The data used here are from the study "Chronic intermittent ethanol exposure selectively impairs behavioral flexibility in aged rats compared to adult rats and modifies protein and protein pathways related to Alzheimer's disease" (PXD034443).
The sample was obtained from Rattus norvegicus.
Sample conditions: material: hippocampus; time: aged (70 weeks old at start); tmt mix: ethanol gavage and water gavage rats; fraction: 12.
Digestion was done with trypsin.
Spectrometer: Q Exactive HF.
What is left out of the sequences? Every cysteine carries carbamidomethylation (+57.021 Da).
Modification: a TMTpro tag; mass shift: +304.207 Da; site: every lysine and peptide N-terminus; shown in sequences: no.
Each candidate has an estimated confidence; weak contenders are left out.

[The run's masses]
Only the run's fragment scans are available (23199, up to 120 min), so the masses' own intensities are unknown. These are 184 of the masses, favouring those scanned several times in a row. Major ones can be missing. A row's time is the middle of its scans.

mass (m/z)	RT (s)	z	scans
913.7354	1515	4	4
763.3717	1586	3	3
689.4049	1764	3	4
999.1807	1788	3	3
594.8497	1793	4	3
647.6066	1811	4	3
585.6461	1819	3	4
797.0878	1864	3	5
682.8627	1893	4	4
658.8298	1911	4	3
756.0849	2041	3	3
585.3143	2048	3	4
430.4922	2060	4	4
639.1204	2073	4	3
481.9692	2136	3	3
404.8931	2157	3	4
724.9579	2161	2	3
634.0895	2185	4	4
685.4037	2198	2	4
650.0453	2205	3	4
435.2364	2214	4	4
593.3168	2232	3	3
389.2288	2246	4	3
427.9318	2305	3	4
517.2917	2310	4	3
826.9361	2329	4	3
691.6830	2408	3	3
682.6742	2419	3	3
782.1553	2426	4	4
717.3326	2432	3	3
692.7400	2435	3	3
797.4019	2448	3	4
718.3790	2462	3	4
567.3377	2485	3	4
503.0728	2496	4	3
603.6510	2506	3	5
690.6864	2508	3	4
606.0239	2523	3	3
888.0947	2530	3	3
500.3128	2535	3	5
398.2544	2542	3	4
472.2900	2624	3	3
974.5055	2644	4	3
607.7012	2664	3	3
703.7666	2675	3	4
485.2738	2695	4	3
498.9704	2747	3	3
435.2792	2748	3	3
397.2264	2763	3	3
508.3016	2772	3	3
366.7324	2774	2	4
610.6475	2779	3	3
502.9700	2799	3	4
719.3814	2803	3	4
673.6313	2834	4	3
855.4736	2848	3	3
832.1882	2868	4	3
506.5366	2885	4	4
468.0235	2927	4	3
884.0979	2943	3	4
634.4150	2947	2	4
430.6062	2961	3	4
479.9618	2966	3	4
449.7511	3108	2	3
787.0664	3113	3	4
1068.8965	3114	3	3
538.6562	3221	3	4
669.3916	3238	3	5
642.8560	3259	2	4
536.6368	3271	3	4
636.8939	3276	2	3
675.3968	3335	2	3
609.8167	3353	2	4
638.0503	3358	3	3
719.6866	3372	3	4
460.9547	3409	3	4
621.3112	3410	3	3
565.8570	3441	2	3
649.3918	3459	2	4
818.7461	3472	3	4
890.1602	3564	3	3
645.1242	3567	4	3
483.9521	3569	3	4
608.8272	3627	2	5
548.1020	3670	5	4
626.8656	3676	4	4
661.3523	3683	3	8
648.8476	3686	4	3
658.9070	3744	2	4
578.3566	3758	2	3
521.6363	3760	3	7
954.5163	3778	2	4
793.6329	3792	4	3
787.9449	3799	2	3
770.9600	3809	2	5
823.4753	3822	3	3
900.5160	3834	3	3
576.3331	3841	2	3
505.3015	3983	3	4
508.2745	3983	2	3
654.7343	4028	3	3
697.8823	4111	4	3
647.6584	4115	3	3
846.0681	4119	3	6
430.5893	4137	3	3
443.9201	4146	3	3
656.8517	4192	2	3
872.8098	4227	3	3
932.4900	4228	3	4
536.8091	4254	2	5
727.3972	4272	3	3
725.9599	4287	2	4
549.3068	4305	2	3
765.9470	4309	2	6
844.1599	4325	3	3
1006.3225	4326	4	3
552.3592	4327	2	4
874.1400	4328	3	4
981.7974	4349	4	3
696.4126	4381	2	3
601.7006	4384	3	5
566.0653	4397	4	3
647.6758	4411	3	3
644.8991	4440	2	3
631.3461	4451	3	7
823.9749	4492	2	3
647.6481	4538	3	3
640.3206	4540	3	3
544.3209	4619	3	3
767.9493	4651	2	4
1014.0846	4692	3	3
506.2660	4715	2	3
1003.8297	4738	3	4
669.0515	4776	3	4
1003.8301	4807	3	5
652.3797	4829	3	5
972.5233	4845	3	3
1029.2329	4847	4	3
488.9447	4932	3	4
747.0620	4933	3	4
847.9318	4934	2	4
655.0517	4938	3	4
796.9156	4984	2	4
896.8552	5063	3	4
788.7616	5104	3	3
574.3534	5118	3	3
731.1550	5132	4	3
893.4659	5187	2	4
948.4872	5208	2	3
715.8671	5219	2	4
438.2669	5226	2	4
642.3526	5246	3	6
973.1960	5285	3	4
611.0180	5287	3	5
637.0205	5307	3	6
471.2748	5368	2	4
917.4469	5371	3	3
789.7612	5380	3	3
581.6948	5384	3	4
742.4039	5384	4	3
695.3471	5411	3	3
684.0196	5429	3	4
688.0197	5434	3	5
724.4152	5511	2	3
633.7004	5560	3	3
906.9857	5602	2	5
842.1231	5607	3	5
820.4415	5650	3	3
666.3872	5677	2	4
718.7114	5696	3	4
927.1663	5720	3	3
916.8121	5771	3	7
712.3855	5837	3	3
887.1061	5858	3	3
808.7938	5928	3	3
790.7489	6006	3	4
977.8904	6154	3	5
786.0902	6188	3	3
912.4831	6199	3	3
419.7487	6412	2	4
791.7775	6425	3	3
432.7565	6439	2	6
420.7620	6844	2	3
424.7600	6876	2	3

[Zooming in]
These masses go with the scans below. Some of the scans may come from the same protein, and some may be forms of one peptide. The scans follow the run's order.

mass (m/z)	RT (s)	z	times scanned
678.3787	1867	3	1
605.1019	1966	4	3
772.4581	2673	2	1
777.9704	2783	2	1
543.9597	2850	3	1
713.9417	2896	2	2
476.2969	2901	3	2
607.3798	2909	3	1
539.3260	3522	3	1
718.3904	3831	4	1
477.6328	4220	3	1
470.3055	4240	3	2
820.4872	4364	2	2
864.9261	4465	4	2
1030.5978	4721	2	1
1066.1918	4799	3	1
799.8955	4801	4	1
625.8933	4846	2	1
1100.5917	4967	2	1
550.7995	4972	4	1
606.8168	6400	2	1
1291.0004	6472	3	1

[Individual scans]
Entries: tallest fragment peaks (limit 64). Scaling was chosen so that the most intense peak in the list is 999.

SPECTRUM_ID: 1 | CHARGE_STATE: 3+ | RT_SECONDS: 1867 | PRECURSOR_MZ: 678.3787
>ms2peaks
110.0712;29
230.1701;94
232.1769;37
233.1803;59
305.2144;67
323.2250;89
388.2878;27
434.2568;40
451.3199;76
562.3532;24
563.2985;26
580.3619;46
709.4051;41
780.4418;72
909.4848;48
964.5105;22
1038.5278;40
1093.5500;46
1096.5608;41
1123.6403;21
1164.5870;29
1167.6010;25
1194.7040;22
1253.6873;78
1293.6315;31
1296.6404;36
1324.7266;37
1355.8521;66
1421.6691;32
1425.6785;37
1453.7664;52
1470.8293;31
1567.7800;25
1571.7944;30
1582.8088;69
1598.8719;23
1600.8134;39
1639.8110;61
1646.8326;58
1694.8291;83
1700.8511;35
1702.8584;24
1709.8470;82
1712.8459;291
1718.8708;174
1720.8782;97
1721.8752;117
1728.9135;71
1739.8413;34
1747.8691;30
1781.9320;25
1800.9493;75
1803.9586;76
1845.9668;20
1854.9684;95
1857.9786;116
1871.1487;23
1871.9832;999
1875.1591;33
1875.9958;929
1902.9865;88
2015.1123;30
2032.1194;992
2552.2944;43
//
Assignment: EEKEEAEEK
Probability: 0.90
Source protein: Neurofilament medium polypeptide (Nefm, P12839)
What each peak is: 451.32: y1; 580.36: y2; 709.41: y3; 780.44: y4; 909.48: y5; 1038.53: y6; 1470.83: y7; 434.26: b1; 563.30: b2; 1253.69: b5; 1324.73: b6; 1453.77: b7; 1582.81: b8; 562.35: y2-18; 305.21: cleaved tag

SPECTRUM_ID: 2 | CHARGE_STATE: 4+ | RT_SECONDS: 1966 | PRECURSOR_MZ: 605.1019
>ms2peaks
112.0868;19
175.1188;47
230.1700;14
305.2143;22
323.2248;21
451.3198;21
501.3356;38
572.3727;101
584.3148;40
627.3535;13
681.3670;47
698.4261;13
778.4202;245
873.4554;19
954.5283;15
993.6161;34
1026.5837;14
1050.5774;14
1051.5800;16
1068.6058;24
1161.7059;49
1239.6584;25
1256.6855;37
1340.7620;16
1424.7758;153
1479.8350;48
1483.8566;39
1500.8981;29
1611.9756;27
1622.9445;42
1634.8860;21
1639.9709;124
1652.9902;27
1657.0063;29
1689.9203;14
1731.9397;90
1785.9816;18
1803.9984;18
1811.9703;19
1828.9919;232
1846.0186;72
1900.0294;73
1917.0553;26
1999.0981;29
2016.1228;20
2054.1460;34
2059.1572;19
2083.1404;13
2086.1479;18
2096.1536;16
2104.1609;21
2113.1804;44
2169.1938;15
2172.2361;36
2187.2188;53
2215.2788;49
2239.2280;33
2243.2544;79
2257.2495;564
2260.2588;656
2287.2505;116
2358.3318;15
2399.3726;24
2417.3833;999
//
Assignment: PVAPPARPAPPQRPPPPSGAR
Probability: 0.99
Source protein: Synaptojanin-1 (Synj1, Q62910)
What each peak is: 175.12: y1; 584.31: y6; 681.37: y7; 778.42: y8; 1256.69: y12; 1424.78: y14; 1846.02: y18; 1917.06: y19; 2016.12: y20; 501.34: b2; 572.37: b3; 993.62: b7; 1161.71: b9; 1483.86: b12; 1639.97: b13; 2172.24: b19; 2243.25: b20; 1239.66: y12-17; 1634.89: y16-17; 1731.94: y17-17; 1828.99: y18-17; 1900.03: y19-17; 1999.10: y20-17; 1622.94: b13-17; 1611.98: a13; 2215.28: a20; 2417.38: precursor; 112.09: immonium R-17; 305.21: cleaved tag

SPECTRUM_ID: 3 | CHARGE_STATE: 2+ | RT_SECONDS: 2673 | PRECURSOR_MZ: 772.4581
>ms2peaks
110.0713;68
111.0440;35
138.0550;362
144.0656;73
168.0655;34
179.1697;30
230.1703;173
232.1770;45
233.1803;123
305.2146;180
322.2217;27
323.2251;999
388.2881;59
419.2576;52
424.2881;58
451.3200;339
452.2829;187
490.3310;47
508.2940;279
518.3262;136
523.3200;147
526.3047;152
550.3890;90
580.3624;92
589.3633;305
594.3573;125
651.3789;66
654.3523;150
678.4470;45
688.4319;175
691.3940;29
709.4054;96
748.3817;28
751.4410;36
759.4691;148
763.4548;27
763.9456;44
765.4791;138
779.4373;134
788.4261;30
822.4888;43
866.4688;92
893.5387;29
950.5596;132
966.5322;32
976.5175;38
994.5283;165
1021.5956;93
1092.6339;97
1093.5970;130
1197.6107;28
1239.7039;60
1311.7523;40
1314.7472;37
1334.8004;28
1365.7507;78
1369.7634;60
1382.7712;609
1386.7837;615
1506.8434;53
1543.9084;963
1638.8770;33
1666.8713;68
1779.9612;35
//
Assignment: FAAGQSQVK
Probability: 0.99
Source protein: Synaptojanin-1 (Synj1, Q62910)
What each peak is: 451.32: y1; 550.39: y2; 678.45: y3; 765.48: y4; 893.54: y5; 950.56: y6; 1021.60: y7; 1092.63: y8; 452.28: b1; 523.32: b2; 594.36: b3; 651.38: b4; 779.44: b5; 866.47: b6; 994.53: b7; 1093.60: b8; 976.52: b7-18; 424.29: a1; 751.44: a5; 966.53: a7; 763.45: precursor-18^2; 763.95: precursor-17^2; 1543.91: precursor; 305.21: cleaved tag

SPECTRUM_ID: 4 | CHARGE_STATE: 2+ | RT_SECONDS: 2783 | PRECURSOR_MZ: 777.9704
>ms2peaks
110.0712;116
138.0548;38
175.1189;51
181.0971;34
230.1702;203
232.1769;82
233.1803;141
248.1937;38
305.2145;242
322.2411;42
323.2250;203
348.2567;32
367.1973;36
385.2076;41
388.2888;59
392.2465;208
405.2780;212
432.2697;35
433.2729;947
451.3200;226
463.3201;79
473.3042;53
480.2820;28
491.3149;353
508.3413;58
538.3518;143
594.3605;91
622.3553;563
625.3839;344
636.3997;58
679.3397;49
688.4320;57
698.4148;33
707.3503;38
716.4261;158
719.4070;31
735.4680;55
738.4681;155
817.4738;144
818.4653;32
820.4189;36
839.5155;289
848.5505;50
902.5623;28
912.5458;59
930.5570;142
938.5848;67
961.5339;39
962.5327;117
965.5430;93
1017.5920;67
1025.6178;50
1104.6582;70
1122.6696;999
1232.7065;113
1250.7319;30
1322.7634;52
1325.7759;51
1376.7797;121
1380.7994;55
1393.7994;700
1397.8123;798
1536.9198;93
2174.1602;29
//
Assignment: QPSVTISSK
Probability: 0.99
Source protein: Neurofilament medium polypeptide (Nefm, P12839)
What each peak is: 451.32: y1; 538.35: y2; 625.38: y3; 738.47: y4; 839.52: y5; 938.58: y6; 1025.62: y7; 1122.67: y8; 433.27: b1; 716.43: b4; 817.47: b5; 930.56: b6; 1017.59: b7; 1104.66: y8-18; 698.41: b4-18; 912.55: b6-18; 405.28: a1; 688.43: a4; 902.56: a6; 385.21: internal PSVT; 305.21: cleaved tag

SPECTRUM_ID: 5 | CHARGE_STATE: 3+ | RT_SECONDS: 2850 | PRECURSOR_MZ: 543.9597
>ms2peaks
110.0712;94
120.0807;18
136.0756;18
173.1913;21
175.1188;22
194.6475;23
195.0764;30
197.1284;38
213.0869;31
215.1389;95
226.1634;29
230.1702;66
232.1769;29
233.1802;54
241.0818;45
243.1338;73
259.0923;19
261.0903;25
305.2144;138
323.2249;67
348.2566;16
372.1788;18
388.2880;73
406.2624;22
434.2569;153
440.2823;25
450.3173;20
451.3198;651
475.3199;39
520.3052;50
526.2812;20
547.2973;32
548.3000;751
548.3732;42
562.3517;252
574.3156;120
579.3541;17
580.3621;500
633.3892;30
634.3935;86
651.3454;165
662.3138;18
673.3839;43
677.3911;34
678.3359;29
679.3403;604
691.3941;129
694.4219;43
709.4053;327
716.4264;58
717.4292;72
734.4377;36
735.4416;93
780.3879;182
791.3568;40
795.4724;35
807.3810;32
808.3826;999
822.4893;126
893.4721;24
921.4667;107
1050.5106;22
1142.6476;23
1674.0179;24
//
Assignment: ENMELEEK
Probability: 0.99
Source protein: SWI/SNF related, matrix associated, actin dependent regulator of chromatin, subfamily a, member 5 (Smarca5, A0A8I5ZQQ5)
What each peak is: 451.32: y1; 226.16: y1^2; 580.36: y2; 709.41: y3; 822.49: y4; 434.26: b1; 548.30: b2; 679.34: b3; 808.38: b4; 921.47: b5; 1050.51: b6; 562.35: y2-18; 691.39: y3-18; 662.31: b3-17; 791.36: b4-17; 406.26: a1; 520.31: a2; 651.35: a3; 780.39: a4; 893.47: a5; 215.14: internal EL-28; 241.08: internal EE-18; 243.13: internal EL; 259.09: internal EE; 261.09: internal ME; 372.18: internal ELE; 305.21: cleaved tag

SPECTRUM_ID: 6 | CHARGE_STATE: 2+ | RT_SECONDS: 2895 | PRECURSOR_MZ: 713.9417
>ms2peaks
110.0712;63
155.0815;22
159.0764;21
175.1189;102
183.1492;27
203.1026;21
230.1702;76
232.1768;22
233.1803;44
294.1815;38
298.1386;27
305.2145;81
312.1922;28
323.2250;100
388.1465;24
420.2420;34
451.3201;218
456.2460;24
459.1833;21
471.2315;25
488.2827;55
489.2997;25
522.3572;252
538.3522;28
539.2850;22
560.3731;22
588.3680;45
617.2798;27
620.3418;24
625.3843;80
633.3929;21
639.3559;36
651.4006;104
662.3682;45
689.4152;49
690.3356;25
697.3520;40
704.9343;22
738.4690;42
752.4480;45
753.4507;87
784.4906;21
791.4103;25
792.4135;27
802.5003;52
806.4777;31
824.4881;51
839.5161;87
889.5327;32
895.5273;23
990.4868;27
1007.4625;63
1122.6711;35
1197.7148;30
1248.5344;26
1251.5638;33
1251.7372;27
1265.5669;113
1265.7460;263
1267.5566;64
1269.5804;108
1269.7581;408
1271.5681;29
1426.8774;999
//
Compared with scan 4, this peptide measures about 128.06 Da lighter. Recurring here: scan 4's y1, y2, y3, y4 and y5. Moved by the same mass: scan 4's b4 to 588.37 (b3 here), b5 to 689.42 (b4 here), b6 to 802.50 (b5 here), b7 to 889.53 (b6 here).
Assignment: PSVTISSK
Probability: 0.99
Source protein: Neurofilament medium polypeptide (Nefm, P12839)
What each peak is: 451.32: y1; 538.35: y2; 625.38: y3; 738.47: y4; 839.52: y5; 489.30: b2; 588.37: b3; 689.42: b4; 802.50: b5; 889.53: b6; 784.49: b5-18; 560.37: a3; 704.93: precursor-18^2; 1426.88: precursor; 305.21: cleaved tag

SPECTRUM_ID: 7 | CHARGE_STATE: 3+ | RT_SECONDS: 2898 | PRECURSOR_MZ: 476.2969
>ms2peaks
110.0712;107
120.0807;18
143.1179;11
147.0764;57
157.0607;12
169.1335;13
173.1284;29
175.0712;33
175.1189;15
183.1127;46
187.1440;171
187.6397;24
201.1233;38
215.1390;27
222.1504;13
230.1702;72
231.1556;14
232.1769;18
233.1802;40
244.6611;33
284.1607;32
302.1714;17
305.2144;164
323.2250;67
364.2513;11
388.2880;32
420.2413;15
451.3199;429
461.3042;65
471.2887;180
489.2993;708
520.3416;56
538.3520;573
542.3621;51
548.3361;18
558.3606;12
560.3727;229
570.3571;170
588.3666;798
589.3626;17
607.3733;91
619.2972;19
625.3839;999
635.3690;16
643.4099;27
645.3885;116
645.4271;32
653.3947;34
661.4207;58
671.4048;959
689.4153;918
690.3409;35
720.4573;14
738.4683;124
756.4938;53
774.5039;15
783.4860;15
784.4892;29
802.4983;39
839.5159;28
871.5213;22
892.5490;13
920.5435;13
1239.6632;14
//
Same neutral mass as scan 6, in a different charge state and at about the same time. The peaks in common include that scan's b3, b4, b5, y1, y2, y3, y4 and y5.
Assignment: PSVTISSK
Probability: 0.99
Source protein: Neurofilament medium polypeptide (Nefm, P12839)
What each peak is: 451.32: y1; 538.35: y2; 625.38: y3; 738.47: y4; 839.52: y5; 489.30: b2; 588.37: b3; 689.42: b4; 802.50: b5; 520.34: y2-18; 607.37: y3-18; 720.46: y4-18; 471.29: b2-18; 570.36: b3-18; 671.40: b4-18; 784.49: b5-18; 871.52: b6-18; 461.30: a2; 560.37: a3; 661.42: a4; 774.50: a5; 147.08: internal SS-28; 157.06: internal SS-18; 173.13: internal VT-28; 175.07: internal SS; 183.11: internal VT-18; 187.14: internal TI-28; 201.12: internal VT; 215.14: internal TI; 284.16: internal TIS-18; 302.17: internal TIS; 305.21: cleaved tag

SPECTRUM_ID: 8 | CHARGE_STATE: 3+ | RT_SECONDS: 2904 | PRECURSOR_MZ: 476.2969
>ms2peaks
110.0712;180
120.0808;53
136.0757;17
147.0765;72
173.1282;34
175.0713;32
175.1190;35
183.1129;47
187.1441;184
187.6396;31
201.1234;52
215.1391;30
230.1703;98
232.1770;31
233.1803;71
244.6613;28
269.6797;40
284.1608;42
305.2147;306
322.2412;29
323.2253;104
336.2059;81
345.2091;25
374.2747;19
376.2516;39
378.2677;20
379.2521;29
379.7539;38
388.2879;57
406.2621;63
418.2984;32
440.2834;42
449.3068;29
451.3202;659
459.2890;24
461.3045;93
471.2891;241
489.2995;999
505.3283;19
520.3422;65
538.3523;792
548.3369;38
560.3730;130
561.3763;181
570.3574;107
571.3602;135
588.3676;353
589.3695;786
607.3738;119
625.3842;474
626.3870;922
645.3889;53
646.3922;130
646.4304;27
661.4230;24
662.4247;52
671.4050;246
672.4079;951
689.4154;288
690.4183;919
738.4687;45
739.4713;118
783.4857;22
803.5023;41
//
Same precursor as scan 7 and at about the same time. Recurring here: that scan's b2, b3, b4, y1, y2, y3 and y4.
Assignment: PSVTISSK
Probability: 0.99
Source protein: Neurofilament medium polypeptide (Nefm, P12839)
What each peak is: 451.32: y1; 538.35: y2; 269.68: y2^2; 625.38: y3; 738.47: y4; 489.30: b2; 588.37: b3; 689.42: b4; 520.34: y2-18; 607.37: y3-18; 471.29: b2-18; 570.36: b3-18; 671.41: b4-18; 374.27: a1; 461.30: a2; 560.37: a3; 661.42: a4; 147.08: internal SS-28; 173.13: internal VT-28; 175.07: internal SS; 183.11: internal VT-18; 187.14: internal TI-28; 201.12: internal VT; 215.14: internal TI; 305.21: cleaved tag

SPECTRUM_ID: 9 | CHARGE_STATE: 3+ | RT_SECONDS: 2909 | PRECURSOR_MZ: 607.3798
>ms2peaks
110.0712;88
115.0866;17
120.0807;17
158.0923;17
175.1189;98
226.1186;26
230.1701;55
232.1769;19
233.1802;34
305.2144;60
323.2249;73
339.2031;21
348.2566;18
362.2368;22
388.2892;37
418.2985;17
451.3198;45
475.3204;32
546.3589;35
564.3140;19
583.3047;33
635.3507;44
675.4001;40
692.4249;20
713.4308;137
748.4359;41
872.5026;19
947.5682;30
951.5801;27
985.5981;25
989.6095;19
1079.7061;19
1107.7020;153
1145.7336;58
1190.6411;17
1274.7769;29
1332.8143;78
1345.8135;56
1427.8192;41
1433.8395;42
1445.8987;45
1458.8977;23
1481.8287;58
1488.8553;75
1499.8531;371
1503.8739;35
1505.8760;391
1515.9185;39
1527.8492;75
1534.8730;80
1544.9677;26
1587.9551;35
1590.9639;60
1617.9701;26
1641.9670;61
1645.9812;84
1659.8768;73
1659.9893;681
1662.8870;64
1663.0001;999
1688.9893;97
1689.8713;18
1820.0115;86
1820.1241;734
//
Assignment: GLAEKPQLVTR
Probability: 0.99
Source protein: Synaptojanin-1 (Synj1, Q62910)
What each peak is: 175.12: y1; 713.43: y6; 1145.73: y7; 1274.78: y8; 1345.81: y9; 1458.90: y10; 362.24: b1; 475.32: b2; 546.36: b3; 675.40: b4; 1107.70: b5; 1332.81: b7; 1445.90: b8; 1544.97: b9; 158.09: y1-17; 1079.71: a5; 1820.12: precursor; 305.21: cleaved tag

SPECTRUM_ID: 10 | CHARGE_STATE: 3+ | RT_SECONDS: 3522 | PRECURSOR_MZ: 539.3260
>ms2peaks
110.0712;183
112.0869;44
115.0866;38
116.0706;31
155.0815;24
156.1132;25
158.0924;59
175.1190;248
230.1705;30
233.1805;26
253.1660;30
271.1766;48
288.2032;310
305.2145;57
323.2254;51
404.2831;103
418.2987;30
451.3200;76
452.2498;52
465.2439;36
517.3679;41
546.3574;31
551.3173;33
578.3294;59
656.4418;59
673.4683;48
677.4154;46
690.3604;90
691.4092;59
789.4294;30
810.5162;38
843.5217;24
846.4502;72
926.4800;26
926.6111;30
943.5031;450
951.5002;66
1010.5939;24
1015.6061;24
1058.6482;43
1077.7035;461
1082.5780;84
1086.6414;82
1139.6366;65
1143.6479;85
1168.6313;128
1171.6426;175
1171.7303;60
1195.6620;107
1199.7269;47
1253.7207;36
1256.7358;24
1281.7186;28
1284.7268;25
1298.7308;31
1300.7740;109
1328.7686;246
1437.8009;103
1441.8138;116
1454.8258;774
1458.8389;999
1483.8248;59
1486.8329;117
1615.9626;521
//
Assignment: VIRPGVCLELR
Probability: 0.99
Source protein: CST complex subunit CTC1 (Ctc1, A0A8I6AE77)
What each peak is: 175.12: y1; 288.20: y2; 690.36: y5; 789.43: y6; 846.45: y7; 943.50: y8; 404.28: b1; 517.37: b2; 673.47: b3; 926.61: b6; 1086.64: b7; 1199.73: b8; 1328.77: b9; 158.09: y1-17; 271.18: y2-17; 926.48: y8-17; 1082.58: y9-17; 1195.66: y10-17; 656.44: b3-17; 810.52: b5-17; 1058.65: a7; 1171.73: a8; 1300.77: a9; 1615.96: precursor; 112.09: immonium R-17; 305.21: cleaved tag

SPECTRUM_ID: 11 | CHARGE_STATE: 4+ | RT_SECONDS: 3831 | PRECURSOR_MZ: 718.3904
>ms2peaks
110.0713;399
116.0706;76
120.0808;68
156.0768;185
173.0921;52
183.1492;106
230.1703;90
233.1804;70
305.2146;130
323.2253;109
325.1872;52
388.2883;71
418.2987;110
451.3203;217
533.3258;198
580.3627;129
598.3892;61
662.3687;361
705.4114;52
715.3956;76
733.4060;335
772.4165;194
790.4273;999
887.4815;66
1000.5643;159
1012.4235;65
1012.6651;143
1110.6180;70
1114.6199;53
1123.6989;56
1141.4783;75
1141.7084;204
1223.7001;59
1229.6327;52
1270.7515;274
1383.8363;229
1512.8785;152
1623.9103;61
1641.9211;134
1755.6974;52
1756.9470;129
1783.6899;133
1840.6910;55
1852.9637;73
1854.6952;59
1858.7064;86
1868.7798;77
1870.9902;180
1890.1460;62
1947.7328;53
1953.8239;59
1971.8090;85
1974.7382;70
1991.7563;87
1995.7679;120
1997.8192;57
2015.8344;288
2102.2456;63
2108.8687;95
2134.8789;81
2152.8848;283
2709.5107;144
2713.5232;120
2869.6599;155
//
Assignment: IDEAGPLNDEELEEKEK
Probability: 0.99
Source protein: SWI/SNF related, matrix associated, actin dependent regulator of chromatin, subfamily a, member 5 (Smarca5, A0A8I5ZQQ5)
What each peak is: 451.32: y1; 580.36: y2; 1012.67: y3; 1141.71: y4; 1270.75: y5; 1383.84: y6; 1512.88: y7; 1641.92: y8; 1756.95: y9; 1870.99: y10; 418.30: b1; 533.33: b2; 662.37: b3; 733.41: b4; 790.43: b5; 887.48: b6; 1000.56: b7; 1229.63: b9; 1123.70: y4-18; 1623.91: y8-18; 1852.96: y10-18; 715.40: b4-18; 772.42: b5-18; 705.41: a4; 325.19: internal PLN; 305.21: cleaved tag

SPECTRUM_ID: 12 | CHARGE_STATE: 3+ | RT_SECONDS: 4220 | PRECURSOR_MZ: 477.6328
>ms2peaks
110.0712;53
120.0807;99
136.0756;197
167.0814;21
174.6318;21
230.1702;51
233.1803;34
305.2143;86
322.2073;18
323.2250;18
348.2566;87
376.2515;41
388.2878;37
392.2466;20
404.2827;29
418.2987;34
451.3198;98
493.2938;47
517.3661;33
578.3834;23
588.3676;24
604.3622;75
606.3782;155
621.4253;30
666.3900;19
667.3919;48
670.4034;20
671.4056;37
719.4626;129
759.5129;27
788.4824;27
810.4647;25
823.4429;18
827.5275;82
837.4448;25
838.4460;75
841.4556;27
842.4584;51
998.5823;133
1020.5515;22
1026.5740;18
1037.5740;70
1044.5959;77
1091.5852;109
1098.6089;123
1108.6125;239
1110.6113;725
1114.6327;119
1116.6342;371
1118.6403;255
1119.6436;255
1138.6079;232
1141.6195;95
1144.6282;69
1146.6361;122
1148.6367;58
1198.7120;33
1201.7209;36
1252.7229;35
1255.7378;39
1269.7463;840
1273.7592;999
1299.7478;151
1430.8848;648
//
Assignment: no peptide assigned

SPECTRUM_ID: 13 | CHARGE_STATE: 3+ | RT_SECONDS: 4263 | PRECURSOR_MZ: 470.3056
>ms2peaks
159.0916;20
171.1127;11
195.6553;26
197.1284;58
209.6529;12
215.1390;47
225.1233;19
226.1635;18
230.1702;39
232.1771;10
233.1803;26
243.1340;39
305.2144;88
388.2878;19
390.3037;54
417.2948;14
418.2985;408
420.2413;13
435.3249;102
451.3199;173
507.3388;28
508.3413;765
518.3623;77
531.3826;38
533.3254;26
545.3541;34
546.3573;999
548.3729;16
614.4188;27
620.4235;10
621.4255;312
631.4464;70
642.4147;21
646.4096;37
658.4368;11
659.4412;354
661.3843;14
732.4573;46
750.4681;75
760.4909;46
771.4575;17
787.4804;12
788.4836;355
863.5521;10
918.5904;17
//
Assignment: LQIELGK
Probability: 0.70
Other possibilities: LQIEIGK, probability 0.30
These differ only by I and L, which have the same mass.
Source protein: Lamin-B1 (Lmnb1, P70615)
What each peak is for the first candidate: 451.32: y1; 226.16: y1^2; 508.34: y2; 621.43: y3; 750.47: y4; 863.55: y5; 418.30: b1; 546.36: b2; 659.44: b3; 788.48: b4; 732.46: y4-18; 642.41: b3-17; 771.46: b4-17; 390.30: a1; 518.36: a2; 631.45: a3; 760.49: a4; 171.11: internal LG; 215.14: internal IE-28; 225.12: internal IE-18; 243.13: internal IE; 305.21: cleaved tag

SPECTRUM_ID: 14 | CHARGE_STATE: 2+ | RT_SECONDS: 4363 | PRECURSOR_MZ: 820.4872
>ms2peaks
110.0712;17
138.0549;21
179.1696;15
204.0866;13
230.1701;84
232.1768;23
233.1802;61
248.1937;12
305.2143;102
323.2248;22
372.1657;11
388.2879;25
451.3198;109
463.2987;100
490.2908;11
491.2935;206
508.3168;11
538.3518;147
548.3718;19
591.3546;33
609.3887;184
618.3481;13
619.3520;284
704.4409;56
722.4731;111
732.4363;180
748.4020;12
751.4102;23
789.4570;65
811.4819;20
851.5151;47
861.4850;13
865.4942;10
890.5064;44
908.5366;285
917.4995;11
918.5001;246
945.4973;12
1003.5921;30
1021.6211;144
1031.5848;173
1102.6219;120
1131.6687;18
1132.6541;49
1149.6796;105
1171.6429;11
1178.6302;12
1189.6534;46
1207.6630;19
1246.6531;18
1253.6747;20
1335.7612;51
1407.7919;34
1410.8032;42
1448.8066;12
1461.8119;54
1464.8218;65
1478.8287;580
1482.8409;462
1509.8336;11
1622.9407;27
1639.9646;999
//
Assignment: WQIGEIASK
Probability: 0.99
Source protein: Protein SCAI (Scai, A0A8I6GB80)
What each peak is: 451.32: y1; 538.35: y2; 609.39: y3; 722.47: y4; 851.52: y5; 908.54: y6; 1021.62: y7; 1149.68: y8; 491.29: b1; 619.35: b2; 732.44: b3; 789.46: b4; 918.50: b5; 1031.58: b6; 1102.62: b7; 1189.65: b8; 1131.67: y8-18; 1132.65: y8-17; 1171.64: b8-18; 463.30: a1; 591.35: a2; 704.44: a3; 890.51: a5; 1003.59: a6; 811.48: precursor-18^2; 1639.96: precursor; 305.21: cleaved tag

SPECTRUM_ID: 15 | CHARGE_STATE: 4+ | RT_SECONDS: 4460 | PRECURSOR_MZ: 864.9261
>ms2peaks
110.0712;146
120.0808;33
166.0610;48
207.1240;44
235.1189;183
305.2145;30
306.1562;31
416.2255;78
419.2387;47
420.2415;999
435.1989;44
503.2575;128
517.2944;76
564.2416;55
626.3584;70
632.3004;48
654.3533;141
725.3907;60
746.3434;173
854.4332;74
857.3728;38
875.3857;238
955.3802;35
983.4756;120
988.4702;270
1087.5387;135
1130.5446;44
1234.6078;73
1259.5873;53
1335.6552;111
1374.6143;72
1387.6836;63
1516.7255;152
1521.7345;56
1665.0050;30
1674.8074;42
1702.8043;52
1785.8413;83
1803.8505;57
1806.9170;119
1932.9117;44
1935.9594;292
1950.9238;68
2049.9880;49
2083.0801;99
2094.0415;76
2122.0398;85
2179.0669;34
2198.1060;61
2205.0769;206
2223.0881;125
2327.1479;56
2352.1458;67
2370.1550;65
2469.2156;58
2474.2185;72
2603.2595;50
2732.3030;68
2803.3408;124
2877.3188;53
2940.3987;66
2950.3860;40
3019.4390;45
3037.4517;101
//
Assignment: DPHAEEFEDKEWTFVIENESPSGR
Probability: 0.99
Source protein: EH domain binding protein 1 (Ehbp1, F1LVX2)
What each peak is: 416.23: y4; 503.26: y5; 632.30: y6; 746.34: y7; 875.39: y8; 988.47: y9; 1087.54: y10; 1234.61: y11; 1335.66: y12; 1521.73: y13; 2083.08: y15; 2198.11: y16; 2327.15: y17; 2474.22: y18; 2603.26: y19; 2732.30: y20; 2803.34: y21; 2940.40: y22; 3037.45: y23; 420.24: b1; 517.29: b2; 654.35: b3; 725.39: b4; 854.43: b5; 983.48: b6; 1130.54: b7; 1259.59: b8; 1374.61: b9; 1806.92: b10; 1935.96: b11; 2122.04: b12; 2223.09: b13; 2370.16: b14; 2469.22: b15; 857.37: y8-18; 3019.44: y23-18; 2205.08: b13-18; 2352.15: b14-18; 626.36: a3; 2094.04: a12; 207.12: internal PH-28; 235.12: internal PH; 306.16: internal PHA; 435.20: internal PHAE; 564.24: internal EWTF; 110.07: immonium H; 120.08: immonium F; 305.21: cleaved tag

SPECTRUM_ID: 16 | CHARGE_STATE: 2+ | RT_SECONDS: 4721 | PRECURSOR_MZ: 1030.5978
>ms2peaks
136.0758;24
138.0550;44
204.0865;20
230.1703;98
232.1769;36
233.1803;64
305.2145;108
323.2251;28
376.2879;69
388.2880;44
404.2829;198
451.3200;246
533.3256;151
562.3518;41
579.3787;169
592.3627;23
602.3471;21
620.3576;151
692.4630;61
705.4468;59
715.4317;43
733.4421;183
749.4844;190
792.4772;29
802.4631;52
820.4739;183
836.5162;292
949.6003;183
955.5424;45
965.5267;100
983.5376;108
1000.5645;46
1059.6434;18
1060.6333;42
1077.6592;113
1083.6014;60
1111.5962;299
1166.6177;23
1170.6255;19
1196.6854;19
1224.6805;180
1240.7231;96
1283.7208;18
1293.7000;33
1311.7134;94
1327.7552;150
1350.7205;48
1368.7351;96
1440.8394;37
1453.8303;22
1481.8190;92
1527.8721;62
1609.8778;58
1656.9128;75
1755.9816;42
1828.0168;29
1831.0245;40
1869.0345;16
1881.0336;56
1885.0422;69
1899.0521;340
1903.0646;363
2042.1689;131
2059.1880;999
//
Assignment: VESLSYQLSGLQK
Probability: 0.99
Source protein: a variant or close relative of Lamin-B1 (Lmnb1, P70615)
What each peak is: 451.32: y1; 579.38: y2; 692.46: y3; 749.48: y4; 836.52: y5; 949.60: y6; 1077.66: y7; 1240.72: y8; 1327.76: y9; 1440.84: y10; 1527.87: y11; 1656.91: y12; 404.28: b1; 533.33: b2; 620.36: b3; 733.44: b4; 820.47: b5; 983.54: b6; 1111.60: b7; 1224.68: b8; 1311.71: b9; 1368.74: b10; 1481.82: b11; 1609.88: b12; 562.35: y2-17; 1059.64: y7-18; 1060.63: y7-17; 602.35: b3-18; 715.43: b4-18; 802.46: b5-18; 965.53: b6-18; 1293.70: b9-18; 1350.72: b10-18; 376.29: a1; 592.36: a3; 705.45: a4; 792.48: a5; 955.54: a6; 1083.60: a7; 1196.69: a8; 1283.72: a9; 1453.83: a11; 136.08: immonium Y; 305.21: cleaved tag

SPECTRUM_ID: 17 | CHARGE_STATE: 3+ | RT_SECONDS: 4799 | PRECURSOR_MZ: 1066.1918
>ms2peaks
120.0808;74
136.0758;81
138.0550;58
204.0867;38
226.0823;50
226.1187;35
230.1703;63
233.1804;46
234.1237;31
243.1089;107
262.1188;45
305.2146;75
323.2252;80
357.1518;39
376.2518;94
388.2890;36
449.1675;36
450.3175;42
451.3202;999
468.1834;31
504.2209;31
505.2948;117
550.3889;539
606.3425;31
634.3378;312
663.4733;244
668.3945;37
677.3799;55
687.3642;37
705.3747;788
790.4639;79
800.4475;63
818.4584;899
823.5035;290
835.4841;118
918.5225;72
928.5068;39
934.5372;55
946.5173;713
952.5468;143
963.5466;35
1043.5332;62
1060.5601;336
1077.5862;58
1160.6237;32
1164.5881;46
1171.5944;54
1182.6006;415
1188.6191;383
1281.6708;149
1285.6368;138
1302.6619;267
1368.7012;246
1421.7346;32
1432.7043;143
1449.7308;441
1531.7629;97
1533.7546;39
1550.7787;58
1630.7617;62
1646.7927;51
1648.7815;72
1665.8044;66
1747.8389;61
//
Assignment: AEEALQNQNFTDYSVDDECLVK
Probability: 0.99
Source protein: Tetratricopeptide repeat protein 39B (Ttc39b, D3ZC96)
What each peak is: 451.32: y1; 550.39: y2; 663.47: y3; 823.50: y4; 952.55: y5; 1182.60: y7; 1281.67: y8; 1368.70: y9; 1531.76: y10; 1646.79: y11; 1747.84: y12; 376.25: b1; 505.29: b2; 634.34: b3; 705.37: b4; 818.46: b5; 946.52: b6; 1060.56: b7; 1188.62: b8; 1302.66: b9; 1449.73: b10; 1550.78: b11; 1665.80: b12; 934.54: y5-18; 1164.59: y7-18; 687.36: b4-18; 800.45: b5-18; 928.51: b6-18; 1043.53: b7-17; 1171.59: b8-17; 1285.64: b9-17; 1432.70: b10-17; 1533.75: b11-17; 1648.78: b12-17; 606.34: a3; 677.38: a4; 790.46: a5; 918.52: a6; 1160.62: a8; 1421.73: a10; 234.12: internal NF-28; 243.11: internal QN; 262.12: internal NF; 357.15: internal NQN; 504.22: internal NQNF; 120.08: immonium F; 136.08: immonium Y; 305.21: cleaved tag

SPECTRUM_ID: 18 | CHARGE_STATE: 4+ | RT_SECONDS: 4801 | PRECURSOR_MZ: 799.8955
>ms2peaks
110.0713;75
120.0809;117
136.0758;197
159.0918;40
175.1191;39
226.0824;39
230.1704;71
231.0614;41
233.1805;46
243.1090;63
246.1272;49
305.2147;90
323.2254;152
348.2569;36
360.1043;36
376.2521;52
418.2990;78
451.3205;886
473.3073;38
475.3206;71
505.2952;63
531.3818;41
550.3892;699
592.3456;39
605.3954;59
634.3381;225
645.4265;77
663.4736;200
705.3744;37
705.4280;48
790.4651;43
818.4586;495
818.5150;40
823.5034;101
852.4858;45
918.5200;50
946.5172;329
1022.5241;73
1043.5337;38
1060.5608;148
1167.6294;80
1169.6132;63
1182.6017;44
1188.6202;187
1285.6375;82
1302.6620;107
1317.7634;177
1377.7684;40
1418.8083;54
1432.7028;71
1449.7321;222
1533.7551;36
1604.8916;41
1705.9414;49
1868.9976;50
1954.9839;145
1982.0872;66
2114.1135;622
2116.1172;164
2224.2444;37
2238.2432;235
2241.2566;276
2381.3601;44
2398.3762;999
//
Same neutral mass as scan 17, in a different charge state and at about the same time. Shared peaks include that scan's b8, b9, b10, y1, y2, y3, y4 and y7.
Assignment: AEEALQNQNFTDYSVDDECLVK
Probability: 0.99
Source protein: Tetratricopeptide repeat protein 39B (Ttc39b, D3ZC96)
What each peak is: 451.32: y1; 550.39: y2; 663.47: y3; 823.50: y4; 1182.60: y7; 376.25: b1; 505.30: b2; 634.34: b3; 705.37: b4; 818.46: b5; 946.52: b6; 1060.56: b7; 1188.62: b8; 1302.66: b9; 1449.73: b10; 1043.53: b7-17; 1285.64: b9-17; 1432.70: b10-17; 1533.76: b11-17; 348.26: a1; 790.47: a5; 918.52: a6; 231.06: internal DD; 243.11: internal QN; 360.10: internal DDE; 120.08: immonium F; 136.08: immonium Y; 305.21: cleaved tag

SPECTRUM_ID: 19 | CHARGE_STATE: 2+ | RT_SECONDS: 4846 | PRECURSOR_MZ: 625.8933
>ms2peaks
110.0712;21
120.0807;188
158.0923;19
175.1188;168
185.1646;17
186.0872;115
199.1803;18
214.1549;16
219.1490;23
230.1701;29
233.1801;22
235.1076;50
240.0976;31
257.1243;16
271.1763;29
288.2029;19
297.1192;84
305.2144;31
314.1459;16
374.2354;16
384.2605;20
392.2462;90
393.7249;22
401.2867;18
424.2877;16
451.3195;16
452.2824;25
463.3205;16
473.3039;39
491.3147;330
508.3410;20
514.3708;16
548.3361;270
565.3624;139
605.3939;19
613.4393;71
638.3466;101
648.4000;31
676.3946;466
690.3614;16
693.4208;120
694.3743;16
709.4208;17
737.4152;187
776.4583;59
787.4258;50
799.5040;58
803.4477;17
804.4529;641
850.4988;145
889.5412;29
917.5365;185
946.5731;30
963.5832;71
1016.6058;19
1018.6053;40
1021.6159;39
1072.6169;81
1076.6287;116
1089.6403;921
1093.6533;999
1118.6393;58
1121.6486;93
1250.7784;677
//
Assignment: FGEVILIR
Probability: 0.99
Source protein: Synaptojanin-1 (Synj1, Q62910)
What each peak is: 175.12: y1; 288.20: y2; 401.29: y3; 514.37: y4; 613.44: y5; 799.50: y7; 452.28: b1; 638.35: b3; 737.42: b4; 850.50: b5; 963.58: b6; 158.09: y1-17; 271.18: y2-17; 384.26: y3-17; 424.29: a1; 709.42: a4; 1250.78: precursor; 120.08: immonium F; 305.21: cleaved tag

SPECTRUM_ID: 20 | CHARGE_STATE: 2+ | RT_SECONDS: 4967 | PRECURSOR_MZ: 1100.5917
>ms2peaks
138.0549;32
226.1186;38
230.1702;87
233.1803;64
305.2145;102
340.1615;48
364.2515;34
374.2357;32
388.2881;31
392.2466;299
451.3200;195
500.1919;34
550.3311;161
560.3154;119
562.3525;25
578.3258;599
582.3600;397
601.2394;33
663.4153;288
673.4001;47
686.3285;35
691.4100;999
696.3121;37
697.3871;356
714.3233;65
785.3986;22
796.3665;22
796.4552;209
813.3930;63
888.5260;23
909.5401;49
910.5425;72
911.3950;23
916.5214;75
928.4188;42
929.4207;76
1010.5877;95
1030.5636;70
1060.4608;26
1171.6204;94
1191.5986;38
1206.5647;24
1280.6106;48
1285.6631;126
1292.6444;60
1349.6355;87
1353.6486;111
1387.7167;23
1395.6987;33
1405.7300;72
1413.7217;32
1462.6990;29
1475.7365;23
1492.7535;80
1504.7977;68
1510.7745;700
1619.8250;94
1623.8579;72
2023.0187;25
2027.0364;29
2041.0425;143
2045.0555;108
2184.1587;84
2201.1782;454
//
Assignment: SWLPQNCTLVDMK
Probability: 0.99
Source protein: Bifunctional phosphoribosylaminoimidazole carboxylase/phosphoribosylaminoimidazole succinocarboxamide synthetase (Paics, P51583)
What each peak is: 451.32: y1; 582.36: y2; 697.39: y3; 796.46: y4; 909.54: y5; 1010.59: y6; 392.25: b1; 578.33: b2; 691.41: b3; 916.52: b5; 1030.56: b6; 1395.70: y9-17; 1492.75: y10-17; 560.32: b2-18; 673.40: b3-18; 364.25: a1; 550.33: a2; 663.42: a3; 888.53: a5; 226.12: internal PQ; 340.16: internal PQN; 500.19: internal PQNC; 601.24: internal PQNCT; 714.32: internal PQNCTL; 305.21: cleaved tag

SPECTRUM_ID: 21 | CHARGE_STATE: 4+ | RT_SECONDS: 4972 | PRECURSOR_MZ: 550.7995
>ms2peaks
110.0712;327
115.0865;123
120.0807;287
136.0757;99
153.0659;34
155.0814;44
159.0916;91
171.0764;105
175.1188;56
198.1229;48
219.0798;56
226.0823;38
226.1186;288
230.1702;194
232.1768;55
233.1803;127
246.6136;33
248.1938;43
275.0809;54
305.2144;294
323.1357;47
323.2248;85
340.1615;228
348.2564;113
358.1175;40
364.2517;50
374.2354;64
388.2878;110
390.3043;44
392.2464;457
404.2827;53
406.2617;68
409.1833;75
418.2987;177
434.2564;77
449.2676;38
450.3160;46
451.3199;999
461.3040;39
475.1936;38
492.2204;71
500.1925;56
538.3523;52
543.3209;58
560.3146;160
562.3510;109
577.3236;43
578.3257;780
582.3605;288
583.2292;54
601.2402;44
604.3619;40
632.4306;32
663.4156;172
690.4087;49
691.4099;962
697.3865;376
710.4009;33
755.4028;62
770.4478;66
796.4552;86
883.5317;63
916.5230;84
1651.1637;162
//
Same neutral mass as scan 20, in a different charge state and at about the same time. Shared peaks include scan 20's b1, b2, b3, b5, y1, y2, y3 and y4.
Assignment: SWLPQNCTLVDMK
Probability: 0.99
Source protein: Bifunctional phosphoribosylaminoimidazole carboxylase/phosphoribosylaminoimidazole succinocarboxamide synthetase (Paics, P51583)
What each peak is: 451.32: y1; 582.36: y2; 697.39: y3; 796.46: y4; 392.25: b1; 578.33: b2; 691.41: b3; 916.52: b5; 560.31: b2-18; 770.45: b4-18; 364.25: a1; 663.42: a3; 198.12: internal PQ-28; 226.12: internal PQ; 275.08: internal NC; 340.16: internal PQN; 500.19: internal PQNC; 601.24: internal PQNCT; 159.09: immonium W; 305.21: cleaved tag

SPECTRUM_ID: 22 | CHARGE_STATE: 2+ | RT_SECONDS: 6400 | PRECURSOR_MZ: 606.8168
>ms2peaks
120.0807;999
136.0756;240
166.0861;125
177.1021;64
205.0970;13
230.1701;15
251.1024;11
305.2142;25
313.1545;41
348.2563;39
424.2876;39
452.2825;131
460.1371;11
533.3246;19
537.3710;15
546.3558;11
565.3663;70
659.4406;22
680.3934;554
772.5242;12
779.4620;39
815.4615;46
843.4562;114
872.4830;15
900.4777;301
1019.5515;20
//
Assignment: FLDYGFF
Probability: 0.99
Source protein: Synaptojanin-1 (Synj1, Q62910)
What each peak is: 166.09: y1; 313.15: y2; 452.28: b1; 565.37: b2; 680.39: b3; 843.46: b4; 900.48: b5; 424.29: a1; 537.37: a2; 815.46: a4; 872.48: a5; 177.10: internal GF-28; 205.10: internal GF; 120.08: immonium F; 136.08: immonium Y; 305.21: cleaved tag

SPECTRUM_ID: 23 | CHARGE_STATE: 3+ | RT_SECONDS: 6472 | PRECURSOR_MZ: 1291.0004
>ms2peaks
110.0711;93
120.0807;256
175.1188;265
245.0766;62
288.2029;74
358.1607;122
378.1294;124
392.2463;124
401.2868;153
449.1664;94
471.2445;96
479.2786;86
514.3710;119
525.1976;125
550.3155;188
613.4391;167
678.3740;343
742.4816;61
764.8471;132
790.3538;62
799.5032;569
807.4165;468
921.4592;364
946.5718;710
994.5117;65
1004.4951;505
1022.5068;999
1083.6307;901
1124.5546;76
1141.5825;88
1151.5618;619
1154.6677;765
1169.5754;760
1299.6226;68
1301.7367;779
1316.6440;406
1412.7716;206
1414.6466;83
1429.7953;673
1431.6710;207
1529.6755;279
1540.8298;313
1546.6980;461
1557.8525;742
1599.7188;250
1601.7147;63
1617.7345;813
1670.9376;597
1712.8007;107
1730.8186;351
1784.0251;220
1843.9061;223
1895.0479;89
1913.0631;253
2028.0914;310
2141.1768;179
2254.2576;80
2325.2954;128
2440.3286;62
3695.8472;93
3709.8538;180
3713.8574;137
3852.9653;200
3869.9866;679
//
Relative to scan 19, the neutral mass is about 2620.21 Da heavier. Shared peaks include scan 19's y1, y2, y3, y4, y5 and y7.
Assignment: SSAQENTFFDDALIDELLQQFAHFGEVILIR
Probability: 0.99
Source protein: Synaptojanin-1 (Synj1, Q62910)
What each peak is: 175.12: y1; 288.20: y2; 401.29: y3; 514.37: y4; 613.44: y5; 742.48: y6; 799.50: y7; 946.57: y8; 1083.63: y9; 1154.67: y10; 1301.74: y11; 1429.80: y12; 1557.85: y13; 1670.94: y14; 1784.03: y15; 1913.06: y16; 2028.09: y17; 2141.18: y18; 2254.26: y19; 2325.30: y20; 2440.33: y21; 392.25: b1; 479.28: b2; 550.32: b3; 678.37: b4; 807.42: b5; 921.46: b6; 1022.51: b7; 1169.58: b8; 1316.64: b9; 1431.67: b10; 1546.70: b11; 1617.73: b12; 1730.82: b13; 1843.91: b14; 1412.77: y12-17; 1540.83: y13-17; 1895.05: y16-18; 1004.50: b7-18; 1151.56: b8-18; 1299.62: b9-17; 1414.65: b10-17; 1529.68: b11-17; 1599.72: b12-18; 1712.80: b13-18; 994.51: a7; 1141.58: a8; 245.08: internal DE; 358.16: internal IDE; 378.13: internal FDD; 449.17: internal FDDA; 471.24: internal LIDE; 525.20: internal FFDD; 110.07: immonium H; 120.08: immonium F

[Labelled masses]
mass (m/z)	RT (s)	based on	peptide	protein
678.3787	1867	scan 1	EEKEEAEEK	Nefm
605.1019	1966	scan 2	PVAPPARPAPPQRPPPPSGAR	Synj1
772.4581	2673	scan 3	FAAGQSQVK	Synj1
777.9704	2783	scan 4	QPSVTISSK	Nefm
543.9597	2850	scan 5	ENMELEEK	Smarca5
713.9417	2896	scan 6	PSVTISSK	Nefm
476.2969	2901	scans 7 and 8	PSVTISSK	Nefm
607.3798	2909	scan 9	GLAEKPQLVTR	Synj1
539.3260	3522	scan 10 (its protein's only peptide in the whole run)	VIRPGVCLELR	Ctc1 (rests on one peptide)
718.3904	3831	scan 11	IDEAGPLNDEELEEKEK	Smarca5
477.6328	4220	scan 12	unknown	-
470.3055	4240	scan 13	LQIELGK (I or L uncertain)	Lmnb1
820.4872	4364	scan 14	WQIGEIASK	Scai
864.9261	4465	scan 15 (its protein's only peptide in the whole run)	DPHAEEFEDKEWTFVIENESPSGR	Ehbp1 (rests on one peptide)
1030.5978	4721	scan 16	VESLSYQLSGLQK	a variant or close relative of Lmnb1
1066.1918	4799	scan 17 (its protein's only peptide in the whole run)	AEEALQNQNFTDYSVDDECLVK	Ttc39b (rests on one peptide)
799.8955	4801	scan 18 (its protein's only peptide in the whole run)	AEEALQNQNFTDYSVDDECLVK	Ttc39b (rests on one peptide)
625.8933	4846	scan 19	FGEVILIR	Synj1
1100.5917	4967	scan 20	SWLPQNCTLVDMK	Paics
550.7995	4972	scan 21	SWLPQNCTLVDMK	Paics
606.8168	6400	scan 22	FLDYGFF	Synj1
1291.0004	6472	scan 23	SSAQENTFFDDALIDELLQQFAHFGEVILIR	Synj1

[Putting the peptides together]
- Scans 1, 4, 6, 7 and 8: 3 peptides of Neurofilament medium polypeptide (Nefm, P12839). These scans cover residues 427-435 and 486-494 of its 846 residues.
- Scans 2, 3, 9, 19, 22 and 23: 6 peptides of Synaptojanin-1 (Synj1, Q62910). These scans cover residues 358-364, 410-420, 690-698, 902-932 and 1110-1130 of its 1574 residues.
- Scans 5 and 11: 2 peptides of SWI/SNF related, matrix associated, actin dependent regulator of chromatin, subfamily a, member 5 (Smarca5, A0A8I5ZQQ5). These scans cover residues 819-835 and 1010-1017 of its 1051 residues.
- Scans 13 and 16: 2 peptides of Lamin-B1 (Lmnb1, P70615) or of its close relatives.